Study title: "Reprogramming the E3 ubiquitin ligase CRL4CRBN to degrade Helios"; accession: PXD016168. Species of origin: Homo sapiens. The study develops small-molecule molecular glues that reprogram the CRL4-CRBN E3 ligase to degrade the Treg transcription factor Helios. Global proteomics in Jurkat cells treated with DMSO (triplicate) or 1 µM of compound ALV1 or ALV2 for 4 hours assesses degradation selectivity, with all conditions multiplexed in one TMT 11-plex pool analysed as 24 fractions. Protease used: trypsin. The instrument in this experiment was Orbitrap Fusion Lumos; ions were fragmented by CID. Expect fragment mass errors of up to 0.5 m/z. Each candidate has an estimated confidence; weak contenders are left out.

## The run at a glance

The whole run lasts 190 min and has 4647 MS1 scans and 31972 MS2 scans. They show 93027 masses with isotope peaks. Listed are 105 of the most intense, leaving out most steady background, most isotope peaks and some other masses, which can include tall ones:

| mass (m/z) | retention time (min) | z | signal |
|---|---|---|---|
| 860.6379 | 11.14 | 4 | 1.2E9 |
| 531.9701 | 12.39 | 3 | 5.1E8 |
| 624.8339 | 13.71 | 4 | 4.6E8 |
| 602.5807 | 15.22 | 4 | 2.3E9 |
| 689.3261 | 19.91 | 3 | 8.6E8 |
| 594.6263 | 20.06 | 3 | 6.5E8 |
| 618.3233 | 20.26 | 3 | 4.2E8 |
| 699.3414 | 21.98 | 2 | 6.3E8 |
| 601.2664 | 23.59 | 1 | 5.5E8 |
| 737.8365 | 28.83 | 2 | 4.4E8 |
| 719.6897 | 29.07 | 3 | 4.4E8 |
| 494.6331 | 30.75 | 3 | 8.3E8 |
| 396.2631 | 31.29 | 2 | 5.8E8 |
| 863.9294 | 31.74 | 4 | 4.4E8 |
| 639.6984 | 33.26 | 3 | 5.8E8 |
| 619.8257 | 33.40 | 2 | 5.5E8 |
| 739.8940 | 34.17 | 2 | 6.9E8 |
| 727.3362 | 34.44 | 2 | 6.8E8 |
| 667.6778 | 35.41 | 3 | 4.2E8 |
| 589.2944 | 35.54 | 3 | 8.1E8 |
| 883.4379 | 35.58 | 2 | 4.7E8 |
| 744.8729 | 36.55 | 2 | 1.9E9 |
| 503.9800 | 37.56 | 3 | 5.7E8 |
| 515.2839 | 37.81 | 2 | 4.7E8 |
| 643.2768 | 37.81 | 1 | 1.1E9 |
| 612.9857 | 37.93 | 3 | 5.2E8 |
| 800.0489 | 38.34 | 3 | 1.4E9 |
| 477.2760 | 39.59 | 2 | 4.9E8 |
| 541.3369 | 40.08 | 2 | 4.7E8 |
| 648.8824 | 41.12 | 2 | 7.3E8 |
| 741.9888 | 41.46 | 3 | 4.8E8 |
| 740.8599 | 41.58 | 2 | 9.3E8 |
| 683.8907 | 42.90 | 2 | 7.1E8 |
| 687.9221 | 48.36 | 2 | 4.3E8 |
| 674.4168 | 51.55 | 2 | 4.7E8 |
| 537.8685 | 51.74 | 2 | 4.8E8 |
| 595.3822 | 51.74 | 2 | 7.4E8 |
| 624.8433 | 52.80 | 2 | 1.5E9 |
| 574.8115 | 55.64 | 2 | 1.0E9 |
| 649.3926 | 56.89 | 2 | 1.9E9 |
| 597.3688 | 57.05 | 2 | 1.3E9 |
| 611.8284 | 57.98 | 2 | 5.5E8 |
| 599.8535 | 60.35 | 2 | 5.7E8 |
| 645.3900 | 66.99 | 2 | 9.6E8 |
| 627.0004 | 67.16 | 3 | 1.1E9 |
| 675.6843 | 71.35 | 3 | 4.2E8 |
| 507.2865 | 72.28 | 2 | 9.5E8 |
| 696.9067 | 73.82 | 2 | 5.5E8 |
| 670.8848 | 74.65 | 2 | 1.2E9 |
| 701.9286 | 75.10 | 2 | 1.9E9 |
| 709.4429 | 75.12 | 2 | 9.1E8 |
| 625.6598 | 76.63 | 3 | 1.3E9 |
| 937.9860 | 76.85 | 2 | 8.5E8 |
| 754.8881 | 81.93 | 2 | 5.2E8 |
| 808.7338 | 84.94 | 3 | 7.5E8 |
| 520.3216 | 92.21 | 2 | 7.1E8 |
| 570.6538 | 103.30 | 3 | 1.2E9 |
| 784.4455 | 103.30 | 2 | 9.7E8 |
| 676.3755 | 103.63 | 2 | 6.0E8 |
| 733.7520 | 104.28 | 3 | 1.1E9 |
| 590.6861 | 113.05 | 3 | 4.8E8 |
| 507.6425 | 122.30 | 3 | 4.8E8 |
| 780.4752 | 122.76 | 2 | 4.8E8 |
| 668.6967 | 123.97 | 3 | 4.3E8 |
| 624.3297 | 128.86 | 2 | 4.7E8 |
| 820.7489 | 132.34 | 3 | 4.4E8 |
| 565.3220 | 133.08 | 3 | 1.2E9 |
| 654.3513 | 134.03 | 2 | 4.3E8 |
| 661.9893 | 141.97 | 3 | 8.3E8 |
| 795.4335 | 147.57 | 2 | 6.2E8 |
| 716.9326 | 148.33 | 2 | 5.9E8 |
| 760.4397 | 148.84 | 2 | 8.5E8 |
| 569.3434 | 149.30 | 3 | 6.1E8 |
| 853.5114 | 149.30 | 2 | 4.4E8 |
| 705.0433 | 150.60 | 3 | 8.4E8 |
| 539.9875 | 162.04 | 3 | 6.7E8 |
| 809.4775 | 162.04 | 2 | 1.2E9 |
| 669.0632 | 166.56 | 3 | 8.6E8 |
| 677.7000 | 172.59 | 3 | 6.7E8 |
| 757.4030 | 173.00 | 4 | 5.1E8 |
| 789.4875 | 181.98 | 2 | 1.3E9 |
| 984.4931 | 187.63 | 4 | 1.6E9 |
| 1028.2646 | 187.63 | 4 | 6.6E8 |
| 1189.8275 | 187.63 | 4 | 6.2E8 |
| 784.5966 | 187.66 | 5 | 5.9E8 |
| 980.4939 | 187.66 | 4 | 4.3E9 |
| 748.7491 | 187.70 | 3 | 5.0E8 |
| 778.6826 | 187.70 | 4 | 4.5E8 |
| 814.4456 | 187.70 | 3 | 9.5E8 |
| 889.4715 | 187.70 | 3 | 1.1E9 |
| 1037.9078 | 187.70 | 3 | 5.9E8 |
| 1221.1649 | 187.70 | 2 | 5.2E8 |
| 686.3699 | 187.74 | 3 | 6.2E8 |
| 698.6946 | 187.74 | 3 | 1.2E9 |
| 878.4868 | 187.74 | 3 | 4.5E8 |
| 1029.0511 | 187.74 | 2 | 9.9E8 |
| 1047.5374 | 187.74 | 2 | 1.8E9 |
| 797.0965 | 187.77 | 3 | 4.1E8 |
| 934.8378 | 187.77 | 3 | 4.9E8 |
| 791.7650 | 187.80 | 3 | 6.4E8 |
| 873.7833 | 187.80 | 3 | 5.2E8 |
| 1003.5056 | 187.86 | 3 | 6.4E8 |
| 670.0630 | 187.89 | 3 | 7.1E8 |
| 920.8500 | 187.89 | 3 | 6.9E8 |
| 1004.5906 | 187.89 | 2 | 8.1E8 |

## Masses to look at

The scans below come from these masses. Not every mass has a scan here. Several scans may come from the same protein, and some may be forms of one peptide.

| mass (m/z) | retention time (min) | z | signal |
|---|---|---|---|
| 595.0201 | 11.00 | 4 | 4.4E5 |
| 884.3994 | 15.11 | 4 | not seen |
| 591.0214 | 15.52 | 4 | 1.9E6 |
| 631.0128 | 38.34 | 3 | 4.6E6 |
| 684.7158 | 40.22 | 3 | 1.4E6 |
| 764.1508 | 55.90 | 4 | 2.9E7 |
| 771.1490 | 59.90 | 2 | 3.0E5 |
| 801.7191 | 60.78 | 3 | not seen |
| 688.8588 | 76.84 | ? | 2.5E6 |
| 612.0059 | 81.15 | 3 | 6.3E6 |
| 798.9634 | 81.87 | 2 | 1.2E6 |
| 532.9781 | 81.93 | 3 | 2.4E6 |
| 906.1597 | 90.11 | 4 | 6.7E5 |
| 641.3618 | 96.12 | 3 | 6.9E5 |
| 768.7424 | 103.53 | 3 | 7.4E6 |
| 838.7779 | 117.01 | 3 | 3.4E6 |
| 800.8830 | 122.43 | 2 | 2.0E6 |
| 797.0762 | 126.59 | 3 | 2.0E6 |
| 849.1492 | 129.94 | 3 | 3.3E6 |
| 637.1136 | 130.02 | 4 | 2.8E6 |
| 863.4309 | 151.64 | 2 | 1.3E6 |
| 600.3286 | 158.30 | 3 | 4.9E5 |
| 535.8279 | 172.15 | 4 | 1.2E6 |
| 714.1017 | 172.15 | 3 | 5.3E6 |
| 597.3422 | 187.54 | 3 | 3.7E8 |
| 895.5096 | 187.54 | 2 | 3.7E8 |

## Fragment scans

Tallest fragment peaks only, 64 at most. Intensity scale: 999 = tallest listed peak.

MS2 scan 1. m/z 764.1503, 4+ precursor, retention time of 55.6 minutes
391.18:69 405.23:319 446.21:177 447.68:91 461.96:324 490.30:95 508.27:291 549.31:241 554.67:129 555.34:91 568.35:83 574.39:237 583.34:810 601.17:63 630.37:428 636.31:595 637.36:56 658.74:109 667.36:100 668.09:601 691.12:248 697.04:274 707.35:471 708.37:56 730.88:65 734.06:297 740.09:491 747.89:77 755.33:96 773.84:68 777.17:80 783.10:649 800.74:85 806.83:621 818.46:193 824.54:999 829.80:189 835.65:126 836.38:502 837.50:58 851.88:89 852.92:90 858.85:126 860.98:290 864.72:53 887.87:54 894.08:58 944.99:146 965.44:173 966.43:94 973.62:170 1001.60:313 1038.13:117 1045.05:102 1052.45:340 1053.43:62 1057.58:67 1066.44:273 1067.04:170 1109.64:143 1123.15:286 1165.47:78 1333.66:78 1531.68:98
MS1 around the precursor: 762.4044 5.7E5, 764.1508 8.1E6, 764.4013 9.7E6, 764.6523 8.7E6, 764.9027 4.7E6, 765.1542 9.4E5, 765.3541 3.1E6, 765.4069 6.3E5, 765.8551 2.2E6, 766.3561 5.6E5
Best candidate: [TMT6plex]-TDHPEIGEGK[TMT6plex]PTPALSEEASSSSIR
ID confidence: almost certain
From: MICOS complex subunit MIC60 (IMMT, Q16891)
Fragment annotation:
549.31,y5
636.31,y6
707.35,y7
836.38,y8
965.44,y9
1052.45,y10
1333.66,y13
667.36,y13(2+)
1531.68,y15
973.62,y17(2+)
1038.13,y18(2+)
1066.44,y19(2+)
1123.15,y20(2+)
824.54,y22(3+)
446.21,b2
405.23,b5(2+)
461.96,b6(2+)
490.30,b7(2+)
554.67,b8(2+)
860.98,b12(2+)
1001.60,b15(2+)
668.09,b15(3+)
1045.05,b16(2+)
697.04,b16(3+)
1109.64,b17(2+)
740.09,b17(3+)
783.10,b18(3+)
806.83,b19(3+)
894.08,b22(3+)
1057.58,y19-H2O(2+)
851.88,b12-H2O(2+)
555.34,a3
583.34,b3 or b9(2+)
630.37,y16(3+) or b14(3+)
818.46,y8-H2O or y22-H2O(3+)
944.99,y16(2+) or b14(2+)
637.36,y6+i
708.37,y7+i
837.50,y8+i
966.43,y9+i
1053.43,y10+i

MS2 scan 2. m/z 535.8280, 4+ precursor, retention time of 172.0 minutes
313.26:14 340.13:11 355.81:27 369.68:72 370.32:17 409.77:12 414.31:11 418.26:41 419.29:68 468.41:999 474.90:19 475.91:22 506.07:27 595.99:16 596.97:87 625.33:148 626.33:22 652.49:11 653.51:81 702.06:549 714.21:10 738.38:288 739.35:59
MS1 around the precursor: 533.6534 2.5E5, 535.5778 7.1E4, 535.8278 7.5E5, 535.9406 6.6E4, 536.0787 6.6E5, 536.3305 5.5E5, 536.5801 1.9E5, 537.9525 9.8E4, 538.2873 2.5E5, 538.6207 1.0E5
Best candidate: [TMT6plex]-PSPNIPIELIPHINK[TMT6plex]
ID confidence: almost certain
From: Centrosomal protein of 170 kDa (CEP170, Q5SW79)
Fragment annotation:
419.29,y5(2+)
475.91,y6(2+)
596.97,y8(2+)
653.51,y9(2+)
702.06,y10(2+)
468.41,y10(3+)
506.07,y11(3+)
625.33,b4
738.38,b5
418.26,b6(2+)
626.33,b4+i
739.35,b5+i

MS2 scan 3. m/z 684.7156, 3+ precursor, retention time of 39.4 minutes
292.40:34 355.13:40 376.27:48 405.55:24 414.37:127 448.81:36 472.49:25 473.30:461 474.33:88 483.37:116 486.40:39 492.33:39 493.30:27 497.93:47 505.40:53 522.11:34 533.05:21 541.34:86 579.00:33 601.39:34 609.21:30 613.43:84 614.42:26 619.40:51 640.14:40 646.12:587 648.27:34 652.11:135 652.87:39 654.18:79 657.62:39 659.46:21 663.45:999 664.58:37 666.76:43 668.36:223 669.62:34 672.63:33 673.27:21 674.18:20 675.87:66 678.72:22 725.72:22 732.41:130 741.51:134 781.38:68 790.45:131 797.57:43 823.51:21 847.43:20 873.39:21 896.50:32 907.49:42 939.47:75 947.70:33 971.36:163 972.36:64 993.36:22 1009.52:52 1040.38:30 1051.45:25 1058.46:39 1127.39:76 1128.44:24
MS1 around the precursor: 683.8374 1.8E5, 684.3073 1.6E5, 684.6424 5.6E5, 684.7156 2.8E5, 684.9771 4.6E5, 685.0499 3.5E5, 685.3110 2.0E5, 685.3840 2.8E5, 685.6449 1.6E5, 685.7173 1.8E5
Best candidate: [TMT6plex]-ENPNLVM[Oxidation]PPK[TMT6plex]PADR
ID confidence: almost certain
From: Protein flightless-1 homolog (FLII, Q13045)
Fragment annotation:
1009.52,y7
505.40,y7(2+)
579.00,y8(2+)
790.45,y12(2+)
847.43,y13(2+)
473.30,b2
896.50,b6
939.47,b13(2+)
474.33,b2+i

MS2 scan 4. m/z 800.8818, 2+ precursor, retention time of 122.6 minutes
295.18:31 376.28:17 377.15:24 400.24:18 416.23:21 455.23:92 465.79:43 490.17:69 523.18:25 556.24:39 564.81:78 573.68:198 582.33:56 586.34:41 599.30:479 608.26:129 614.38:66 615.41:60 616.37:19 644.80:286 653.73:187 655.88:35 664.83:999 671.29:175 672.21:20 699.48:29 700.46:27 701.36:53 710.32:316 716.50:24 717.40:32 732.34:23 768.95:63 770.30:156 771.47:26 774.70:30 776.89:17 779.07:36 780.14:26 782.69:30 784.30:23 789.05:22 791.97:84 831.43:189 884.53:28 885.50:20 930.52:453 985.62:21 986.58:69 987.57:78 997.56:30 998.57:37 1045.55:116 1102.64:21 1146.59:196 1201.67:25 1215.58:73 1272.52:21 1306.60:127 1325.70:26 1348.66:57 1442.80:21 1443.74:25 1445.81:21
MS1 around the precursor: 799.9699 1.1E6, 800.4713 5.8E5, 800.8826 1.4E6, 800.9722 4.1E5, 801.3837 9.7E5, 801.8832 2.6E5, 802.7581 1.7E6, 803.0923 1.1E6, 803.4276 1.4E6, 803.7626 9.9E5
Best candidate: [TMT6plex]-VC[Carbamidomethyl]NEVVDTC[Carbamidomethyl]LY
ID confidence: almost certain
From: Protein phosphatase 1A (PPM1A, P35813)
Fragment annotation:
295.18,y2
455.23,y3
556.24,y4
671.29,y5
770.30,y6
998.57,y8
1272.52,y10
732.34,b4
831.43,b5
930.52,b6
1045.55,b7
1146.59,b8
1306.60,b9
586.34,b3-NH3
791.97,parent-H2O(2+)
672.21,y5+i
771.47,y6+i

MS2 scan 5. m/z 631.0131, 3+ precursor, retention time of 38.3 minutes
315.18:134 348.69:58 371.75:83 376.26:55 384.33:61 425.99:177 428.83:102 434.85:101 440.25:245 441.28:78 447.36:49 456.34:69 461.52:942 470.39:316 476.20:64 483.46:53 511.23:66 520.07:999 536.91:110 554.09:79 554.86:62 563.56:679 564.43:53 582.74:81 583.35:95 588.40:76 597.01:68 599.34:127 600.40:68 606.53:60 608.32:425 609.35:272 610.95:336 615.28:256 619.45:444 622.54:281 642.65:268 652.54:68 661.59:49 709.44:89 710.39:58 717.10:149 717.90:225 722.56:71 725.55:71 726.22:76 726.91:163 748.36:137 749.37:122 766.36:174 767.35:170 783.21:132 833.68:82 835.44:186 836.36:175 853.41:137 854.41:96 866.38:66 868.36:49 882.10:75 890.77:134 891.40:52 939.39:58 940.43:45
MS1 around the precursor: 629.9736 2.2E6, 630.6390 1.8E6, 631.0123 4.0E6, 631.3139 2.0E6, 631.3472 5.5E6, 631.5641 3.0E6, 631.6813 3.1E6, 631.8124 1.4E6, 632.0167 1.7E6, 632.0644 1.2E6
Best candidate: [TMT6plex]-TPGNPATAVSGTPAPPAR
ID confidence: almost certain
From: Y-box-binding protein 2 (YBX2, Q9Y2T7)
Fragment annotation:
440.25,y4
511.23,y5
608.32,y6
709.44,y7
766.36,y8
853.41,y9
599.34,b4
868.36,b7
939.39,b8
470.39,b8(2+)
520.07,b9(2+)
563.56,b10(2+)
642.65,b12(2+)
748.36,y8-H2O
835.44,y9-H2O
582.74,b11-H2O(2+)
441.28,y4+i
854.41,y9+i

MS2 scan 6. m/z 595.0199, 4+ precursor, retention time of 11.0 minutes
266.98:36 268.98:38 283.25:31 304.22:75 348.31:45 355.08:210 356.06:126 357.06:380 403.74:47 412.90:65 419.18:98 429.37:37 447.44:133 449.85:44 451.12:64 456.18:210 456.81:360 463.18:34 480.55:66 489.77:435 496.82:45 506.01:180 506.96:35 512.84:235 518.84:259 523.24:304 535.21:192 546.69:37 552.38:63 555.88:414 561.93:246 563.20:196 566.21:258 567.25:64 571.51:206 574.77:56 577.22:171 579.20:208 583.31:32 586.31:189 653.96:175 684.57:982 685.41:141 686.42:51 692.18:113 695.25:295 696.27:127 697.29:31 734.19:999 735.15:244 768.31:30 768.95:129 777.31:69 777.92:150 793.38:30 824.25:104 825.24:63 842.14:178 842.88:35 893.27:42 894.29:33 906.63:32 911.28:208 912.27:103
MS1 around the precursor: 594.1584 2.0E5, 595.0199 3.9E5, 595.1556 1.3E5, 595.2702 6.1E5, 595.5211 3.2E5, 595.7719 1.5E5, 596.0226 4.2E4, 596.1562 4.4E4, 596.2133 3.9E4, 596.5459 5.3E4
Best candidate: [TMT6plex]-YHRPDQDPEVSEEM[Oxidation]DER
ID confidence: almost certain
From: Centrosome and spindle pole-associated protein 1 (CSPP1, Q1MSJ5)
Fragment annotation:
304.22,y2
419.18,y3
566.21,y4
695.25,y5
824.25,y6
911.28,y7
456.18,y7(2+)
506.01,y8(2+)
571.51,b7(2+)
684.57,b9(2+)
456.81,b9(3+)
734.19,b10(2+)
489.77,b10(3+)
518.84,b11(3+)
842.14,b12(2+)
906.63,b13(2+)
653.96,b14(3+)
692.18,b15(3+)
893.27,y7-H2O
567.25,y4+i
696.27,y5+i
825.24,y6+i
912.27,y7+i

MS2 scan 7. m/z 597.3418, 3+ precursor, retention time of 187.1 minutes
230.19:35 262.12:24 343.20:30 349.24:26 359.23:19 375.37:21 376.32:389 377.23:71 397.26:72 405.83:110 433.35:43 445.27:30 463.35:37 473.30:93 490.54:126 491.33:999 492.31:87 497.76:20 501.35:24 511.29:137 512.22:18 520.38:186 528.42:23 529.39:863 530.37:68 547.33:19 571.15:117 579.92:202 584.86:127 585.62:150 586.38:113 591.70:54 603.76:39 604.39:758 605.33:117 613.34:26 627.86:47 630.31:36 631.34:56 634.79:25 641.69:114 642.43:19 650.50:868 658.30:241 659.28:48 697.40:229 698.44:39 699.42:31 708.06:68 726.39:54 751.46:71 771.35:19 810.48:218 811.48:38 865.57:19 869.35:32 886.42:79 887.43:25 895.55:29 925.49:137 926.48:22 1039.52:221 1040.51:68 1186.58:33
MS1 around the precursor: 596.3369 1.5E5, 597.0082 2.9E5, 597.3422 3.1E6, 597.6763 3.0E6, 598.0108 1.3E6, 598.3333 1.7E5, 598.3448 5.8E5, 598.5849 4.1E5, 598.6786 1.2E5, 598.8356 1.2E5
Best candidate: [TMT6plex]-EGIPALDNFLDK[TMT6plex]
ID confidence: almost certain
From: Elongation factor 2 (EEF2, P13639)
Fragment annotation:
376.32,y1
491.33,y2
604.39,y3
751.46,y4
865.57,y5
433.35,y5(2+)
490.54,y6(2+)
631.34,y9(2+)
359.23,b1
529.39,b3
697.40,b5
810.48,b6
405.83,b6(2+)
925.49,b7
463.35,b7(2+)
1039.52,b8
520.38,b8(2+)
1186.58,b9
650.50,b10(2+)
473.30,y2-H2O
584.86,b9-H2O(2+)
501.35,a3
511.29,b3-H2O or b8-H2O(2+)
377.23,y1+i
492.31,y2+i
530.37,b3+i
605.33,y3+i
698.44,b5+i
811.48,b6+i
926.48,b7+i
1040.51,b8+i

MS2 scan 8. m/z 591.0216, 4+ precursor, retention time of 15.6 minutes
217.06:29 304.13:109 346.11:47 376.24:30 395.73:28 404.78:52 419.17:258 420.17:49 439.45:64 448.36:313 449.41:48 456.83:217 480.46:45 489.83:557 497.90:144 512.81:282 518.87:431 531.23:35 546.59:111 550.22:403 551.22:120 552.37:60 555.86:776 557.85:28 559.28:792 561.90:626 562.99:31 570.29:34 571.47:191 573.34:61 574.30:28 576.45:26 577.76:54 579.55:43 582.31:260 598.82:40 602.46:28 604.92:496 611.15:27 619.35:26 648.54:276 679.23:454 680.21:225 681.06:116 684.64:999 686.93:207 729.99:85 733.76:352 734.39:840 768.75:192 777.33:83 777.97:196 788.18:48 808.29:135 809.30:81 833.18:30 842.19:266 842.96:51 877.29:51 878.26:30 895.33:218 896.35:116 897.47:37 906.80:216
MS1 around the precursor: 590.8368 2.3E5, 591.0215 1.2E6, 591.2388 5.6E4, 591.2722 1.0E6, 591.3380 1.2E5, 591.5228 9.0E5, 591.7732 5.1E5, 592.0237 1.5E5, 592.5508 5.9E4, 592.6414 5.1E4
Against scan 6, this peptide measures about 15.99 Da lighter. Shared peaks include scan 6's b9(3+), b10(2+), b10(3+), b11(3+), b12(2+), b13(2+), y2 and y3. Shifted by that mass, divided by the ion's charge: that scan's b14(3+) to 648.54, b15(3+) to 686.93, y4 to 550.22, y5 to 679.23, y6 to 808.29.
Best candidate: [TMT6plex]-YHRPDQDPEVSEEMDER
ID confidence: almost certain
From: Centrosome and spindle pole-associated protein 1 (CSPP1, Q1MSJ5)
Fragment annotation:
304.13,y2
419.17,y3
550.22,y4
679.23,y5
808.29,y6
404.78,y6(2+)
895.33,y7
448.36,y7(2+)
497.90,y8(2+)
571.47,b7(2+)
684.64,b9(2+)
456.83,b9(3+)
733.76,b10(2+)
489.83,b10(3+)
777.33,b11(2+)
518.87,b11(3+)
842.19,b12(2+)
906.80,b13(2+)
604.92,b13(3+)
648.54,b14(3+)
686.93,b15(3+)
729.99,b16(3+)
877.29,y7-H2O
561.90,b12(3+) or y9(2+)
420.17,y3+i
551.22,y4+i
680.21,y5+i
809.30,y6+i
896.35,y7+i

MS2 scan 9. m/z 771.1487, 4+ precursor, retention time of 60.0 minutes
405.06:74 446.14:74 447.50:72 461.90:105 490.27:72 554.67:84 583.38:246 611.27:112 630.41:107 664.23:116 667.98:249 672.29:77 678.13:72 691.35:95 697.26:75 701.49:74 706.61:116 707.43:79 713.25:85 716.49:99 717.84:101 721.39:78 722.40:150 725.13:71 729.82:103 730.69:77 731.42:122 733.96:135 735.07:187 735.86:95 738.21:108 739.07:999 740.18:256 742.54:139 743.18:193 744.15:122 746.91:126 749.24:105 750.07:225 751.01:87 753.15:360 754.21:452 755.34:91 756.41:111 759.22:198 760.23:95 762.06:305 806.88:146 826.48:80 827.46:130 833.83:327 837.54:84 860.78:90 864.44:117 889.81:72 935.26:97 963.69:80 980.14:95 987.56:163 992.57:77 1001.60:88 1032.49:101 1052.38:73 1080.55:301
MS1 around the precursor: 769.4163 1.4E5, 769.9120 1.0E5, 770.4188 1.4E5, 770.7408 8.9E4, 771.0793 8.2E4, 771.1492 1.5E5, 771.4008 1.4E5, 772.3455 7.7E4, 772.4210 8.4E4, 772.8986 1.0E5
Best candidate: [TMT6plex]-TDHPEIGEGK[TMT6plex]PTPALSEEASSS[Formyl]SIR
ID confidence: less likely
Other possibilities: [TMT6plex]-TDHPEIGEGK[TMT6plex]PTPALSEEASSSS[Formyl]IR - less likely; [TMT6plex]-TDHPEIGEGK[TMT6plex]PTPALSEEAS[Formyl]SSSIR - less likely; [TMT6plex]-TDHPEIGEGK[TMT6plex]PTPALSEEASS[Formyl]SSIR - less likely
From: MICOS complex subunit MIC60 (IMMT, Q16891)
Fragment annotation, taking the likeliest candidate:
490.27,y4
664.23,y6
864.44,y8
1080.55,y10
987.56,y17(2+)
1052.38,y18(2+)
833.83,y22(3+)
446.14,b2
461.90,b6(2+)
762.06,b10(2+)
1001.60,b15(2+)
992.57,b15-H2O(2+)
583.38,b3 or b9(2+)

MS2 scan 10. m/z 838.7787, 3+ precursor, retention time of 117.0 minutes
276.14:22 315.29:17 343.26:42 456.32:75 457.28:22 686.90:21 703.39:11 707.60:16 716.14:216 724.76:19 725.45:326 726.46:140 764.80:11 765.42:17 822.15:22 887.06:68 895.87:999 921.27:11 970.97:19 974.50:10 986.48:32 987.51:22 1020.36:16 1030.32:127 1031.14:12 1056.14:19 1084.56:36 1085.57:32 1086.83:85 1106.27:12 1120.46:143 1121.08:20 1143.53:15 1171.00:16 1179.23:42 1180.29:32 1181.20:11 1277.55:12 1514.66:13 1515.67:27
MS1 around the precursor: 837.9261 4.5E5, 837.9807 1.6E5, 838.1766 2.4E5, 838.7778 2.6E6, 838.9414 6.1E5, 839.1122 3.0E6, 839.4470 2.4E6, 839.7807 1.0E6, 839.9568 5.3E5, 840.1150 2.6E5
Best candidate: [TMT6plex]-ILPGDPFDNSSRPSQVVAETR
ID confidence: almost certain
From: Elongation factor 2 (EEF2, P13639)
Fragment annotation:
276.14,y2
986.48,y9
716.14,y13(2+)
895.87,y16(2+)
1030.32,y19(2+)
1086.83,y20(2+)
343.26,b1
456.32,b2
725.45,b5
1084.56,b8
686.90,b11(2+)
1120.46,b19(2+)
457.28,b2+i
726.46,b5+i
987.51,y9+i
1085.57,b8+i

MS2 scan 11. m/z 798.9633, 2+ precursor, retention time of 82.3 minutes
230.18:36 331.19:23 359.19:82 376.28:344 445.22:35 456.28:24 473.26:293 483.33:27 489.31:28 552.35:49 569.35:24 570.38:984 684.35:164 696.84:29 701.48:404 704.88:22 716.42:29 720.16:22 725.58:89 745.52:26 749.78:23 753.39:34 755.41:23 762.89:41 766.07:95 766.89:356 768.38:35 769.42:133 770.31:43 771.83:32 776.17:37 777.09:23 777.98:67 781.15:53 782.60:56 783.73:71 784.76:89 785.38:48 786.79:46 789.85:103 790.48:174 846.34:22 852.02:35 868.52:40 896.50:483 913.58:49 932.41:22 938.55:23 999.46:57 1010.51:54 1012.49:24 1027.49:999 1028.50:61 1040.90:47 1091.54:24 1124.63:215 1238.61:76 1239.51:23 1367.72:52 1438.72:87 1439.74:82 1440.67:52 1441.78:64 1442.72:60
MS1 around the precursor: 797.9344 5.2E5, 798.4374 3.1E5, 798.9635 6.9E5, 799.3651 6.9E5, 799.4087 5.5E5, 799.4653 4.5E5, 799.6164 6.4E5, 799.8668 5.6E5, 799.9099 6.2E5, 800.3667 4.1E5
Best candidate: [TMT6plex]-ENPNLVMPPK[TMT6plex]
ID confidence: almost certain
From: Protein flightless-1 homolog (FLII, Q13045)
Fragment annotation:
376.28,y1
570.38,y3
701.48,y4
913.58,y6
1238.61,y9
359.19,b1
684.35,b4
896.50,b6
331.19,a1
445.22,a2
769.42,a5
868.52,a6
473.26,b2 or y2
1027.49,y7 or b7
1124.63,y8 or b8
789.85,parent-H2O(2+)
1239.51,y9+i

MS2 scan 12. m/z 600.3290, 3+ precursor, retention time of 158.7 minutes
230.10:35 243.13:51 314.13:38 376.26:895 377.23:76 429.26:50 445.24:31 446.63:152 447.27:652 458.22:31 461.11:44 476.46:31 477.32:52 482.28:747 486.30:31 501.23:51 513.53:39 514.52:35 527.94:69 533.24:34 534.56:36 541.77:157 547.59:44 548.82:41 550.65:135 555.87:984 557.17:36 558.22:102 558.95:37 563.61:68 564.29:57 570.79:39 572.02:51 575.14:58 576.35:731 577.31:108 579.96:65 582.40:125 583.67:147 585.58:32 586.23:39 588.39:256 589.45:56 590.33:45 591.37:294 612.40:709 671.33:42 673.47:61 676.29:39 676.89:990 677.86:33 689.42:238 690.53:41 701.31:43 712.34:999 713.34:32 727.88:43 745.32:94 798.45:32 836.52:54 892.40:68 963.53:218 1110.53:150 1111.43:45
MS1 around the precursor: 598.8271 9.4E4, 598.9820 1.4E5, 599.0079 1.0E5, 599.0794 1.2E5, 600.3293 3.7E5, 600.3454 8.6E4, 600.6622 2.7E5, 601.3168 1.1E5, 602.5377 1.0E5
Best candidate: [TMT6plex]-DTEAVM[Oxidation]AFLEAK[TMT6plex]
ID confidence: almost certain
From: Centrosomal protein of 170 kDa (CEP170, Q5SW79)
Fragment annotation:
376.26,y1
447.27,y2
576.35,y3
689.42,y4
836.52,y5
527.94,y7(2+)
727.88,y11(2+)
745.32,b5
892.40,b6
446.63,b6(2+)
963.53,b7
482.28,b7(2+)
1110.53,b8
555.87,b8(2+)
612.40,b9(2+)
676.89,b10(2+)
712.34,b11(2+)
558.22,b3-NH3 or y3-H2O
377.23,y1+i
690.53,y4+i
1111.43,b8+i

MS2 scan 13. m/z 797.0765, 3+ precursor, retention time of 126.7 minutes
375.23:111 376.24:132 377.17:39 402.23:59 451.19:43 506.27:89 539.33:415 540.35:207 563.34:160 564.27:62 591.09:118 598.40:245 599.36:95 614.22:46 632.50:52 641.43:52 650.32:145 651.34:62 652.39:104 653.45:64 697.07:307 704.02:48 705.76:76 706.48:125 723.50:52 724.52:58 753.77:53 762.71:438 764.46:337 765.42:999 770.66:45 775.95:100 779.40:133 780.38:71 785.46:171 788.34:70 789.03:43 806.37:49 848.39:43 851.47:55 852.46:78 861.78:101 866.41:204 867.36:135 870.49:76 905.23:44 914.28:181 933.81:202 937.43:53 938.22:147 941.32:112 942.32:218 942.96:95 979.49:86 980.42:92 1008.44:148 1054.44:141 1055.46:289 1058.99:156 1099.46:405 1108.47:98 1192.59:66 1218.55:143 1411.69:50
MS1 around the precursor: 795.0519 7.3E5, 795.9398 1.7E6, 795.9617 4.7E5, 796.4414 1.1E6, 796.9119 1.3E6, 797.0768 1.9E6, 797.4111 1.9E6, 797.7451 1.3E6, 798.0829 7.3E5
Best candidate: [TMT6plex]-SAPLPLENETEISESGMTVR
ID confidence: almost certain
From: Centrosomal protein of 170 kDa (CEP170, Q5SW79)
Fragment annotation:
375.23,y3
506.27,y4
563.34,y5
650.32,y6
779.40,y7
866.41,y8
979.49,y9
1108.47,y10
598.40,b4
937.43,b7
591.09,b9(2+)
641.43,b10(2+)
762.71,b12(2+)
870.49,b14(2+)
914.28,b15(2+)
942.32,b16(2+)
1008.44,b17(2+)
1058.99,b18(2+)
1192.59,y11-NH3
697.07,b11-H2O(2+)
1099.46,b19-H2O(2+)
564.27,y5+i
599.36,b4+i
651.34,y6+i
780.38,y7+i
867.36,y8+i

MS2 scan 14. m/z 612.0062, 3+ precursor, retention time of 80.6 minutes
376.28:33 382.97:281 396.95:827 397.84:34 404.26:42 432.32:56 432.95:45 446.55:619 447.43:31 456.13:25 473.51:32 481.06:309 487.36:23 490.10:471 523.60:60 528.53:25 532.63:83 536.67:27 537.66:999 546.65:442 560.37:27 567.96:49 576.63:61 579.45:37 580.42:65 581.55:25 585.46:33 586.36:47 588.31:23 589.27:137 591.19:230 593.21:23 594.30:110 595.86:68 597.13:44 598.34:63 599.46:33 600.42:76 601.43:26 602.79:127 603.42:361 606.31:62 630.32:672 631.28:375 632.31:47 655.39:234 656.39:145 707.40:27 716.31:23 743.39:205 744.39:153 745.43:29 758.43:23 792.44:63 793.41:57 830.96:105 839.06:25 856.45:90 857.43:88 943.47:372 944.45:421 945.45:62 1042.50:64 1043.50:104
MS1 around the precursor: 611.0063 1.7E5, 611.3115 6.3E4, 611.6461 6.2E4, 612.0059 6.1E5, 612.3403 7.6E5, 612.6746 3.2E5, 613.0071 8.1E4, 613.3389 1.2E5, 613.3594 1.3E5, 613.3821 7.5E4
Best candidate: [TMT6plex]-GPTLGHVSLLPENDR
ID confidence: almost certain
From: ATP-dependent zinc metalloprotease YME1L1 (YME1L1, Q96TA2)
Fragment annotation:
404.26,y3
630.32,y5
743.39,y6
856.45,y7
943.47,y8
1042.50,y9
598.34,b4
655.39,b5
792.44,b6
396.95,b6(2+)
446.55,b7(2+)
490.10,b8(2+)
546.65,b9(2+)
602.79,b10(2+)
599.46,b4+i

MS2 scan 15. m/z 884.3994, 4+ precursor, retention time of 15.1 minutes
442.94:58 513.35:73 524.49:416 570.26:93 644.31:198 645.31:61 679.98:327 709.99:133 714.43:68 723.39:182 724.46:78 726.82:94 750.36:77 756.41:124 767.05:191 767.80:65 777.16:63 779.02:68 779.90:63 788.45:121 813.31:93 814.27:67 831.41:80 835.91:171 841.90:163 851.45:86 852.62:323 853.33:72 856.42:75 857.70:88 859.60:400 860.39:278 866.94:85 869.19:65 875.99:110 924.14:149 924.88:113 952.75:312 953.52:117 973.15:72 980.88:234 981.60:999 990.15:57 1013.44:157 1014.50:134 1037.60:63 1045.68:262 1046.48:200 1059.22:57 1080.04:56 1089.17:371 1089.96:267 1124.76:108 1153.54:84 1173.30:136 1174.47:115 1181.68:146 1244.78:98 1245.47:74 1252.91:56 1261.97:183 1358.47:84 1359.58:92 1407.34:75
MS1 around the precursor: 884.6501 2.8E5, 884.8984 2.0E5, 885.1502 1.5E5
Best candidate: [TMT6plex]-GPEGGEGAEC[Carbamidomethyl]GGASEGGEGQNGGDAAPARPPAGEPR
ID confidence: highly likely
From: Zinc finger protein 579 (ZNF579, Q8NAF0)
Fragment annotation:
723.39,y7
524.49,y10(2+)
709.99,y15(2+)
767.05,y16(2+)
859.60,y18(2+)
924.14,y19(2+)
952.75,y20(2+)
980.88,y21(2+)
1045.68,y22(2+)
1089.17,y23(2+)
1124.76,y24(2+)
1181.68,y26(2+)
1261.97,y27(2+)
513.35,b3
570.26,b4
756.41,b6
813.31,b7
1013.44,b9
1358.47,b13
679.98,b13(2+)
1059.22,b21(2+)
1244.78,b26(2+)
1080.04,y23-H2O(2+)
856.42,a8
724.46,y7+i

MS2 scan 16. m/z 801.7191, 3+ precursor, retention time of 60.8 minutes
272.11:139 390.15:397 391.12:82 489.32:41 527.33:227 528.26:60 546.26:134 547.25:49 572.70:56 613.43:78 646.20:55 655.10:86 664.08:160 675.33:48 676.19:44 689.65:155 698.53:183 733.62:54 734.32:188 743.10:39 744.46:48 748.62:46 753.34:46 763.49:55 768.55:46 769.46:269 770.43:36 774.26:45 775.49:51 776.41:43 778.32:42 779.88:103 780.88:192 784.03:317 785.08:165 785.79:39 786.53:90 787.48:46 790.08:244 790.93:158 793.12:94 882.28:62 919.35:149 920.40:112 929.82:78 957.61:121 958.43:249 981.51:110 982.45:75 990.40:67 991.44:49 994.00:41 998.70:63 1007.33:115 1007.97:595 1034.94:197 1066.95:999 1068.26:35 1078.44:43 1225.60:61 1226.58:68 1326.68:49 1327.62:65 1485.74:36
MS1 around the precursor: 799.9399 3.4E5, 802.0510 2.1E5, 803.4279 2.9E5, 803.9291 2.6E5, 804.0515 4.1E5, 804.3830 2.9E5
Best candidate: [TMT6plex]-SPLPEEVDETSAEDEGVSQR
ID confidence: almost certain
From: Chloride intracellular channel protein 1 (CLIC1, O00299)
Fragment annotation:
390.15,y3
489.32,y4
546.26,y5
675.33,y6
919.35,y8
990.40,y9
527.33,b3
753.34,b5
981.51,b7
1225.60,b9
1326.68,b10
664.08,b10(2+)
958.43,b16(2+)
1007.97,b17(2+)
1034.94,y19-H2O(2+)
1078.44,b8-H2O
698.53,b11-H2O(2+)
734.32,b12-H2O(2+) or b12-NH3(2+)
391.12,y3+i
547.25,y5+i
920.40,y8+i
982.45,b7+i
991.44,y9+i

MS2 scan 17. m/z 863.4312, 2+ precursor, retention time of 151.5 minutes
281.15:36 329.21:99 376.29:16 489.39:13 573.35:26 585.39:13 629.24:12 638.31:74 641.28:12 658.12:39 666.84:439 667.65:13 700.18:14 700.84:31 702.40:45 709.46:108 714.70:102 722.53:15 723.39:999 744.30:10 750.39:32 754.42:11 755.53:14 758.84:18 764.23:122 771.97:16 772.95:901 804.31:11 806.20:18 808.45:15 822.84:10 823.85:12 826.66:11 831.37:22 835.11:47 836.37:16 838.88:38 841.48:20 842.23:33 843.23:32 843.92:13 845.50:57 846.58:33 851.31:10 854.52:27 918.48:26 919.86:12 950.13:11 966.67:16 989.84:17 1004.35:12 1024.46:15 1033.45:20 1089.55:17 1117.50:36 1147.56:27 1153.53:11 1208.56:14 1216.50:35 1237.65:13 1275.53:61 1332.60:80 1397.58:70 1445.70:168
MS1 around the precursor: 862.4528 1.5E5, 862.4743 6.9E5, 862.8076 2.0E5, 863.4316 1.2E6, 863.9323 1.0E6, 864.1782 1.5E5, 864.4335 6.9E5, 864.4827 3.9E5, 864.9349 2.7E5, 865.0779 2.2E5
Best candidate: [TMT6plex]-VPFESEDNQGIVY
ID confidence: highly likely
From: Protein flightless-1 homolog (FLII, Q13045)
Fragment annotation:
281.15,y2
1397.58,y12
329.21,b1
573.35,b3
702.40,b4
918.48,b6
1033.45,b7
1147.56,b8
1275.53,b9
1332.60,b10
1445.70,b11
854.52,parent-H2O(2+)

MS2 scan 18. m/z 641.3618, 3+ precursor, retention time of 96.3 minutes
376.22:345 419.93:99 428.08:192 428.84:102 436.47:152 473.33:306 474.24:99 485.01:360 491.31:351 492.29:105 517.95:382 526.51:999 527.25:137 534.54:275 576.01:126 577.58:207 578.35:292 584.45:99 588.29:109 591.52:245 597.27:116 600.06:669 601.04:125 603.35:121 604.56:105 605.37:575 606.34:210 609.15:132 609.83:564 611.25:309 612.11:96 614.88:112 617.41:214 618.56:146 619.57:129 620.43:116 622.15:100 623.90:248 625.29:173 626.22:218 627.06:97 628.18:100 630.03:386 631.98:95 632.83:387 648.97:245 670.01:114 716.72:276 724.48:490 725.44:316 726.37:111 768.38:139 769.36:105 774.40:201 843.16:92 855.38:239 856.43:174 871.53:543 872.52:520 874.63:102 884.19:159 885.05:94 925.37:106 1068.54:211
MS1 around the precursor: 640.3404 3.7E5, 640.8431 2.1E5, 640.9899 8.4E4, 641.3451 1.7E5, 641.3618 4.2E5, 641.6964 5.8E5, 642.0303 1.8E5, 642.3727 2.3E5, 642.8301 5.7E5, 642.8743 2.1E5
Best candidate: RLNQVIFPVSYNDK[TMT6plex]
ID confidence: almost certain
From: N-alpha-acetyltransferase 50 (NAA50, Q9GZZ1)
Fragment annotation:
376.22,y1
491.31,y2
605.37,y3
768.38,y4
855.38,y5
526.51,y7(2+)
600.06,y8(2+)
611.25,b5
724.48,b6
871.53,b7
436.47,b7(2+)
485.01,b8(2+)
534.54,b9(2+)
774.40,b13(2+)
588.29,y3-NH3
492.29,y2+i
606.34,y3+i
612.11,b5+i

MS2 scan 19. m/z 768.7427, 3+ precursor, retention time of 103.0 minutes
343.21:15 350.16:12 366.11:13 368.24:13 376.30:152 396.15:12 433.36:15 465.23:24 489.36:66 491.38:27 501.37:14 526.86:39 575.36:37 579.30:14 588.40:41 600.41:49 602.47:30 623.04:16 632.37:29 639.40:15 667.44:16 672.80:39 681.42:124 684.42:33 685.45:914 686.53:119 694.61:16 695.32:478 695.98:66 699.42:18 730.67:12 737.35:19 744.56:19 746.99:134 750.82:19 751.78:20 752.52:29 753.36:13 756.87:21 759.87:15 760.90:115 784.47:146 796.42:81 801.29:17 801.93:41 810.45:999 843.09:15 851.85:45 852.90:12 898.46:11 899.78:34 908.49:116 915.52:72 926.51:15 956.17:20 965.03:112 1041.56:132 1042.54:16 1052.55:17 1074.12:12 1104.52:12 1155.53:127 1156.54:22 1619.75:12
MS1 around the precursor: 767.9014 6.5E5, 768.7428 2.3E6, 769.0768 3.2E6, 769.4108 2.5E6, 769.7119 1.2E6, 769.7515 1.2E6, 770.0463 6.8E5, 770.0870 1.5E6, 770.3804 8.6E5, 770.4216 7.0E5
Best candidate: [TMT6plex]-SIAVYYDNPHMVPPDK[TMT6plex]
ID confidence: almost certain
From: Testis-expressed protein 264 (TEX264, Q9Y6I9)
Fragment annotation:
376.30,y1
491.38,y2
588.40,y3
685.45,y4
784.47,y5
915.52,y6
526.86,y7(2+)
575.36,y8(2+)
632.37,y9(2+)
501.37,b3
600.41,b4
1041.56,b7
1155.53,b8
695.32,b10(2+)
760.90,b11(2+)
810.45,b12(2+)
965.03,b15(2+)
908.49,b6-H2O
686.53,y4+i
1042.54,b7+i
1156.54,b8+i

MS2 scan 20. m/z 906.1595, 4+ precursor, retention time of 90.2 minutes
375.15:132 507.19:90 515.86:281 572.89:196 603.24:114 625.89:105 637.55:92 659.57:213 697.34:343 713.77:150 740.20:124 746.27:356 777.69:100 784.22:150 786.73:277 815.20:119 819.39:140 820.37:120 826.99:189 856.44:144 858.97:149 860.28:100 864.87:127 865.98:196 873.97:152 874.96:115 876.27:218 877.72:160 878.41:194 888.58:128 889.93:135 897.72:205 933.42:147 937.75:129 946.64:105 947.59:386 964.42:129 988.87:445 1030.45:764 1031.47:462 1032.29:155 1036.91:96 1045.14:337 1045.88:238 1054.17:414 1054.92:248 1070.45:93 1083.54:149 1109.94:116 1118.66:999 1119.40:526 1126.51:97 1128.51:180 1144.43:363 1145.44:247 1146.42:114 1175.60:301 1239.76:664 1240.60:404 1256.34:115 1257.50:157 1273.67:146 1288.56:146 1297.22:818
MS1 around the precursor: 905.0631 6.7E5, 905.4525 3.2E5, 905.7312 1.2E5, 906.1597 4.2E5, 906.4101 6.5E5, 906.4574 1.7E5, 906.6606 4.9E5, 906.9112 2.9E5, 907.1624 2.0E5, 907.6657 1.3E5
Best candidate: [TMT6plex]-DNDDDQSDK[TMT6plex]GTY[Phospho]TIELENPNSEEVEAR
ID confidence: more likely than not
Other possibilities: [TMT6plex]-DNDDDQS[Phospho]DK[TMT6plex]GTYTIELENPNSEEVEAR - less likely; [TMT6plex]-DNDDDQSDK[TMT6plex]GTYT[Phospho]IELENPNSEEVEAR - less likely; [TMT6plex]-DNDDDQSDK[TMT6plex]GT[Phospho]YTIELENPNSEEVEAR - less likely
From: Centrosomal protein of 170 kDa (CEP170, Q5SW79)
Fragment annotation, taking the likeliest candidate:
375.15,y3
603.24,y5
819.39,y7
933.42,y8
1030.45,y9
515.86,y9(2+)
1144.43,y10
572.89,y10(2+)
1273.67,y11
637.55,y11(2+)
815.20,y14(2+)
897.72,y21(3+)
746.27,b9(2+)
1054.17,b14(2+)
1118.66,b15(2+)
1239.76,b17(2+)
1126.51,y10-H2O
1045.14,b14-H2O(2+)
1031.47,y9+i
1145.44,y10+i

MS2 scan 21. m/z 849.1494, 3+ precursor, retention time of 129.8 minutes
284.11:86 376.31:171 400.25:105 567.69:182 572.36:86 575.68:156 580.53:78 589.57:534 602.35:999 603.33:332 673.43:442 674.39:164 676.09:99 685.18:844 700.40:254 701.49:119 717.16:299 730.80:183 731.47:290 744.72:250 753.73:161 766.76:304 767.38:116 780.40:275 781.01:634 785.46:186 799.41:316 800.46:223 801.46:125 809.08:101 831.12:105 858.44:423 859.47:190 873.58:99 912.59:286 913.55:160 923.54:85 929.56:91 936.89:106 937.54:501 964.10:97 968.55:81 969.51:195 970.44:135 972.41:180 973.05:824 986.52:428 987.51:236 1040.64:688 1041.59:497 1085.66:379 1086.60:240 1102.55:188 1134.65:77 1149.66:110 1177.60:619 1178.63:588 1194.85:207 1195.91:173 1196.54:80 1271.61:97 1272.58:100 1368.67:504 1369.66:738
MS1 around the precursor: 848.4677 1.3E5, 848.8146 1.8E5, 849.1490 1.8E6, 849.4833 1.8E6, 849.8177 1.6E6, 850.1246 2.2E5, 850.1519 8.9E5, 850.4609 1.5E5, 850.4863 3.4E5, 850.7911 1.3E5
Best candidate: [TMT6plex]-LSAAQVLQHPWVQGQAPEK[TMT6plex]
ID confidence: almost certain
From: MAP kinase-interacting serine/threonine-protein kinase 1 (MKNK1, Q9BUB5)
Fragment annotation:
376.31,y1
602.35,y3
673.43,y4
801.46,y5
858.44,y6
986.52,y7
1271.61,y9
1368.67,y10
685.18,y10(2+)
753.73,y11(2+)
923.54,y14(2+)
1102.55,y18(2+)
572.36,b4
700.40,b5
799.41,b6
912.59,b7
1040.64,b8
1177.60,b9
589.57,b9(2+)
730.80,b11(2+)
780.40,b12(2+)
936.89,b15(2+)
972.41,b16(2+)
968.55,y7-H2O
969.51,y7-NH3
580.53,b9-H2O(2+)
1085.66,y8 or b18(2+)
603.33,y3+i
674.39,y4+i
701.49,b5+i
859.47,y6+i
913.55,b7+i
970.44,y7-NH3+i
1041.59,b8+i

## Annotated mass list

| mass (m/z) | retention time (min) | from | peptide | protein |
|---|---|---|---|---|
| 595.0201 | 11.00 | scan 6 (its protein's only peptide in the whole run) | [TMT6plex]-YHRPDQDPEVSEEM[Oxidation]DER | CSPP1 (rests on one peptide) |
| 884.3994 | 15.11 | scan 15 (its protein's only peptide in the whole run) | [TMT6plex]-GPEGGEGAEC[Carbamidomethyl]GGASEGGEGQNGGDAAPARPPAGEPR | ZNF579 (rests on one peptide) |
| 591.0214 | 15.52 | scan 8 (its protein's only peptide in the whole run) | [TMT6plex]-YHRPDQDPEVSEEMDER | CSPP1 (rests on one peptide) |
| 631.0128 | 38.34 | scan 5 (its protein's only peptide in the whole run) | [TMT6plex]-TPGNPATAVSGTPAPPAR | YBX2 (rests on one peptide) |
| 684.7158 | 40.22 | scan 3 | [TMT6plex]-ENPNLVM[Oxidation]PPK[TMT6plex]PADR | FLII |
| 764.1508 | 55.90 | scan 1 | [TMT6plex]-TDHPEIGEGK[TMT6plex]PTPALSEEASSSSIR | IMMT |
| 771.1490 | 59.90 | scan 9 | [TMT6plex]-TDHPEIGEGK[TMT6plex]PTPALSEEASSS[Formyl]SIR (site uncertain) | IMMT |
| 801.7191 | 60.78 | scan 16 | [TMT6plex]-SPLPEEVDETSAEDEGVSQR | CLIC1 |
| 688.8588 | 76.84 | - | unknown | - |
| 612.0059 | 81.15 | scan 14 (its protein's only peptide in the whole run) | [TMT6plex]-GPTLGHVSLLPENDR | YME1L1 (rests on one peptide) |
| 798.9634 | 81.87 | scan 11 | [TMT6plex]-ENPNLVMPPK[TMT6plex] | FLII |
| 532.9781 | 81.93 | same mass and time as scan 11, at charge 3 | [TMT6plex]-ENPNLVMPPK[TMT6plex] | FLII |
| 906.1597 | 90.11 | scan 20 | [TMT6plex]-DNDDDQSDK[TMT6plex]GTY[Phospho]TIELENPNSEEVEAR (site uncertain) | CEP170 |
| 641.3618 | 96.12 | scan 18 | RLNQVIFPVSYNDK[TMT6plex] | NAA50 |
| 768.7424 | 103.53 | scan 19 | [TMT6plex]-SIAVYYDNPHMVPPDK[TMT6plex] | TEX264 |
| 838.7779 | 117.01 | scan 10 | [TMT6plex]-ILPGDPFDNSSRPSQVVAETR | EEF2 |
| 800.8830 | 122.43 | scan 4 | [TMT6plex]-VC[Carbamidomethyl]NEVVDTC[Carbamidomethyl]LY | PPM1A |
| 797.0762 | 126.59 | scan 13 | [TMT6plex]-SAPLPLENETEISESGMTVR | CEP170 |
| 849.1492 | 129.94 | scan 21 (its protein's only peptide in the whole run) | [TMT6plex]-LSAAQVLQHPWVQGQAPEK[TMT6plex] | MKNK1 (rests on one peptide) |
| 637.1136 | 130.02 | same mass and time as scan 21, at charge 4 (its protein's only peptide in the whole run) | [TMT6plex]-LSAAQVLQHPWVQGQAPEK[TMT6plex] | MKNK1 (rests on one peptide) |
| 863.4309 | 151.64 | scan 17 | [TMT6plex]-VPFESEDNQGIVY | FLII |
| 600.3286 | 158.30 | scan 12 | [TMT6plex]-DTEAVM[Oxidation]AFLEAK[TMT6plex] | CEP170 |
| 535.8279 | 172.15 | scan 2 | [TMT6plex]-PSPNIPIELIPHINK[TMT6plex] | CEP170 |
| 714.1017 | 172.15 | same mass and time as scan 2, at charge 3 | [TMT6plex]-PSPNIPIELIPHINK[TMT6plex] | CEP170 |
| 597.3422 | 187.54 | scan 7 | [TMT6plex]-EGIPALDNFLDK[TMT6plex] | EEF2 |
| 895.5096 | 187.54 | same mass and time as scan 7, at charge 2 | [TMT6plex]-EGIPALDNFLDK[TMT6plex] | EEF2 |

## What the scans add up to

- Scans 2, 12, 13 and 20: 4 peptides of Centrosomal protein of 170 kDa (CEP170, Q5SW79). These scans cover residues 491-517, 607-626, 844-858 and 896-907 of its 1584 residues.
- Scans 3, 11 and 17: 3 peptides of Protein flightless-1 homolog (FLII, Q13045). These scans cover residues 372-385 and 1090-1102 of its 1269 residues.
- Scans 7 and 10: 2 peptides of Elongation factor 2 (EEF2, P13639). These scans cover residues 819-839 and 846-857 of its 858 residues.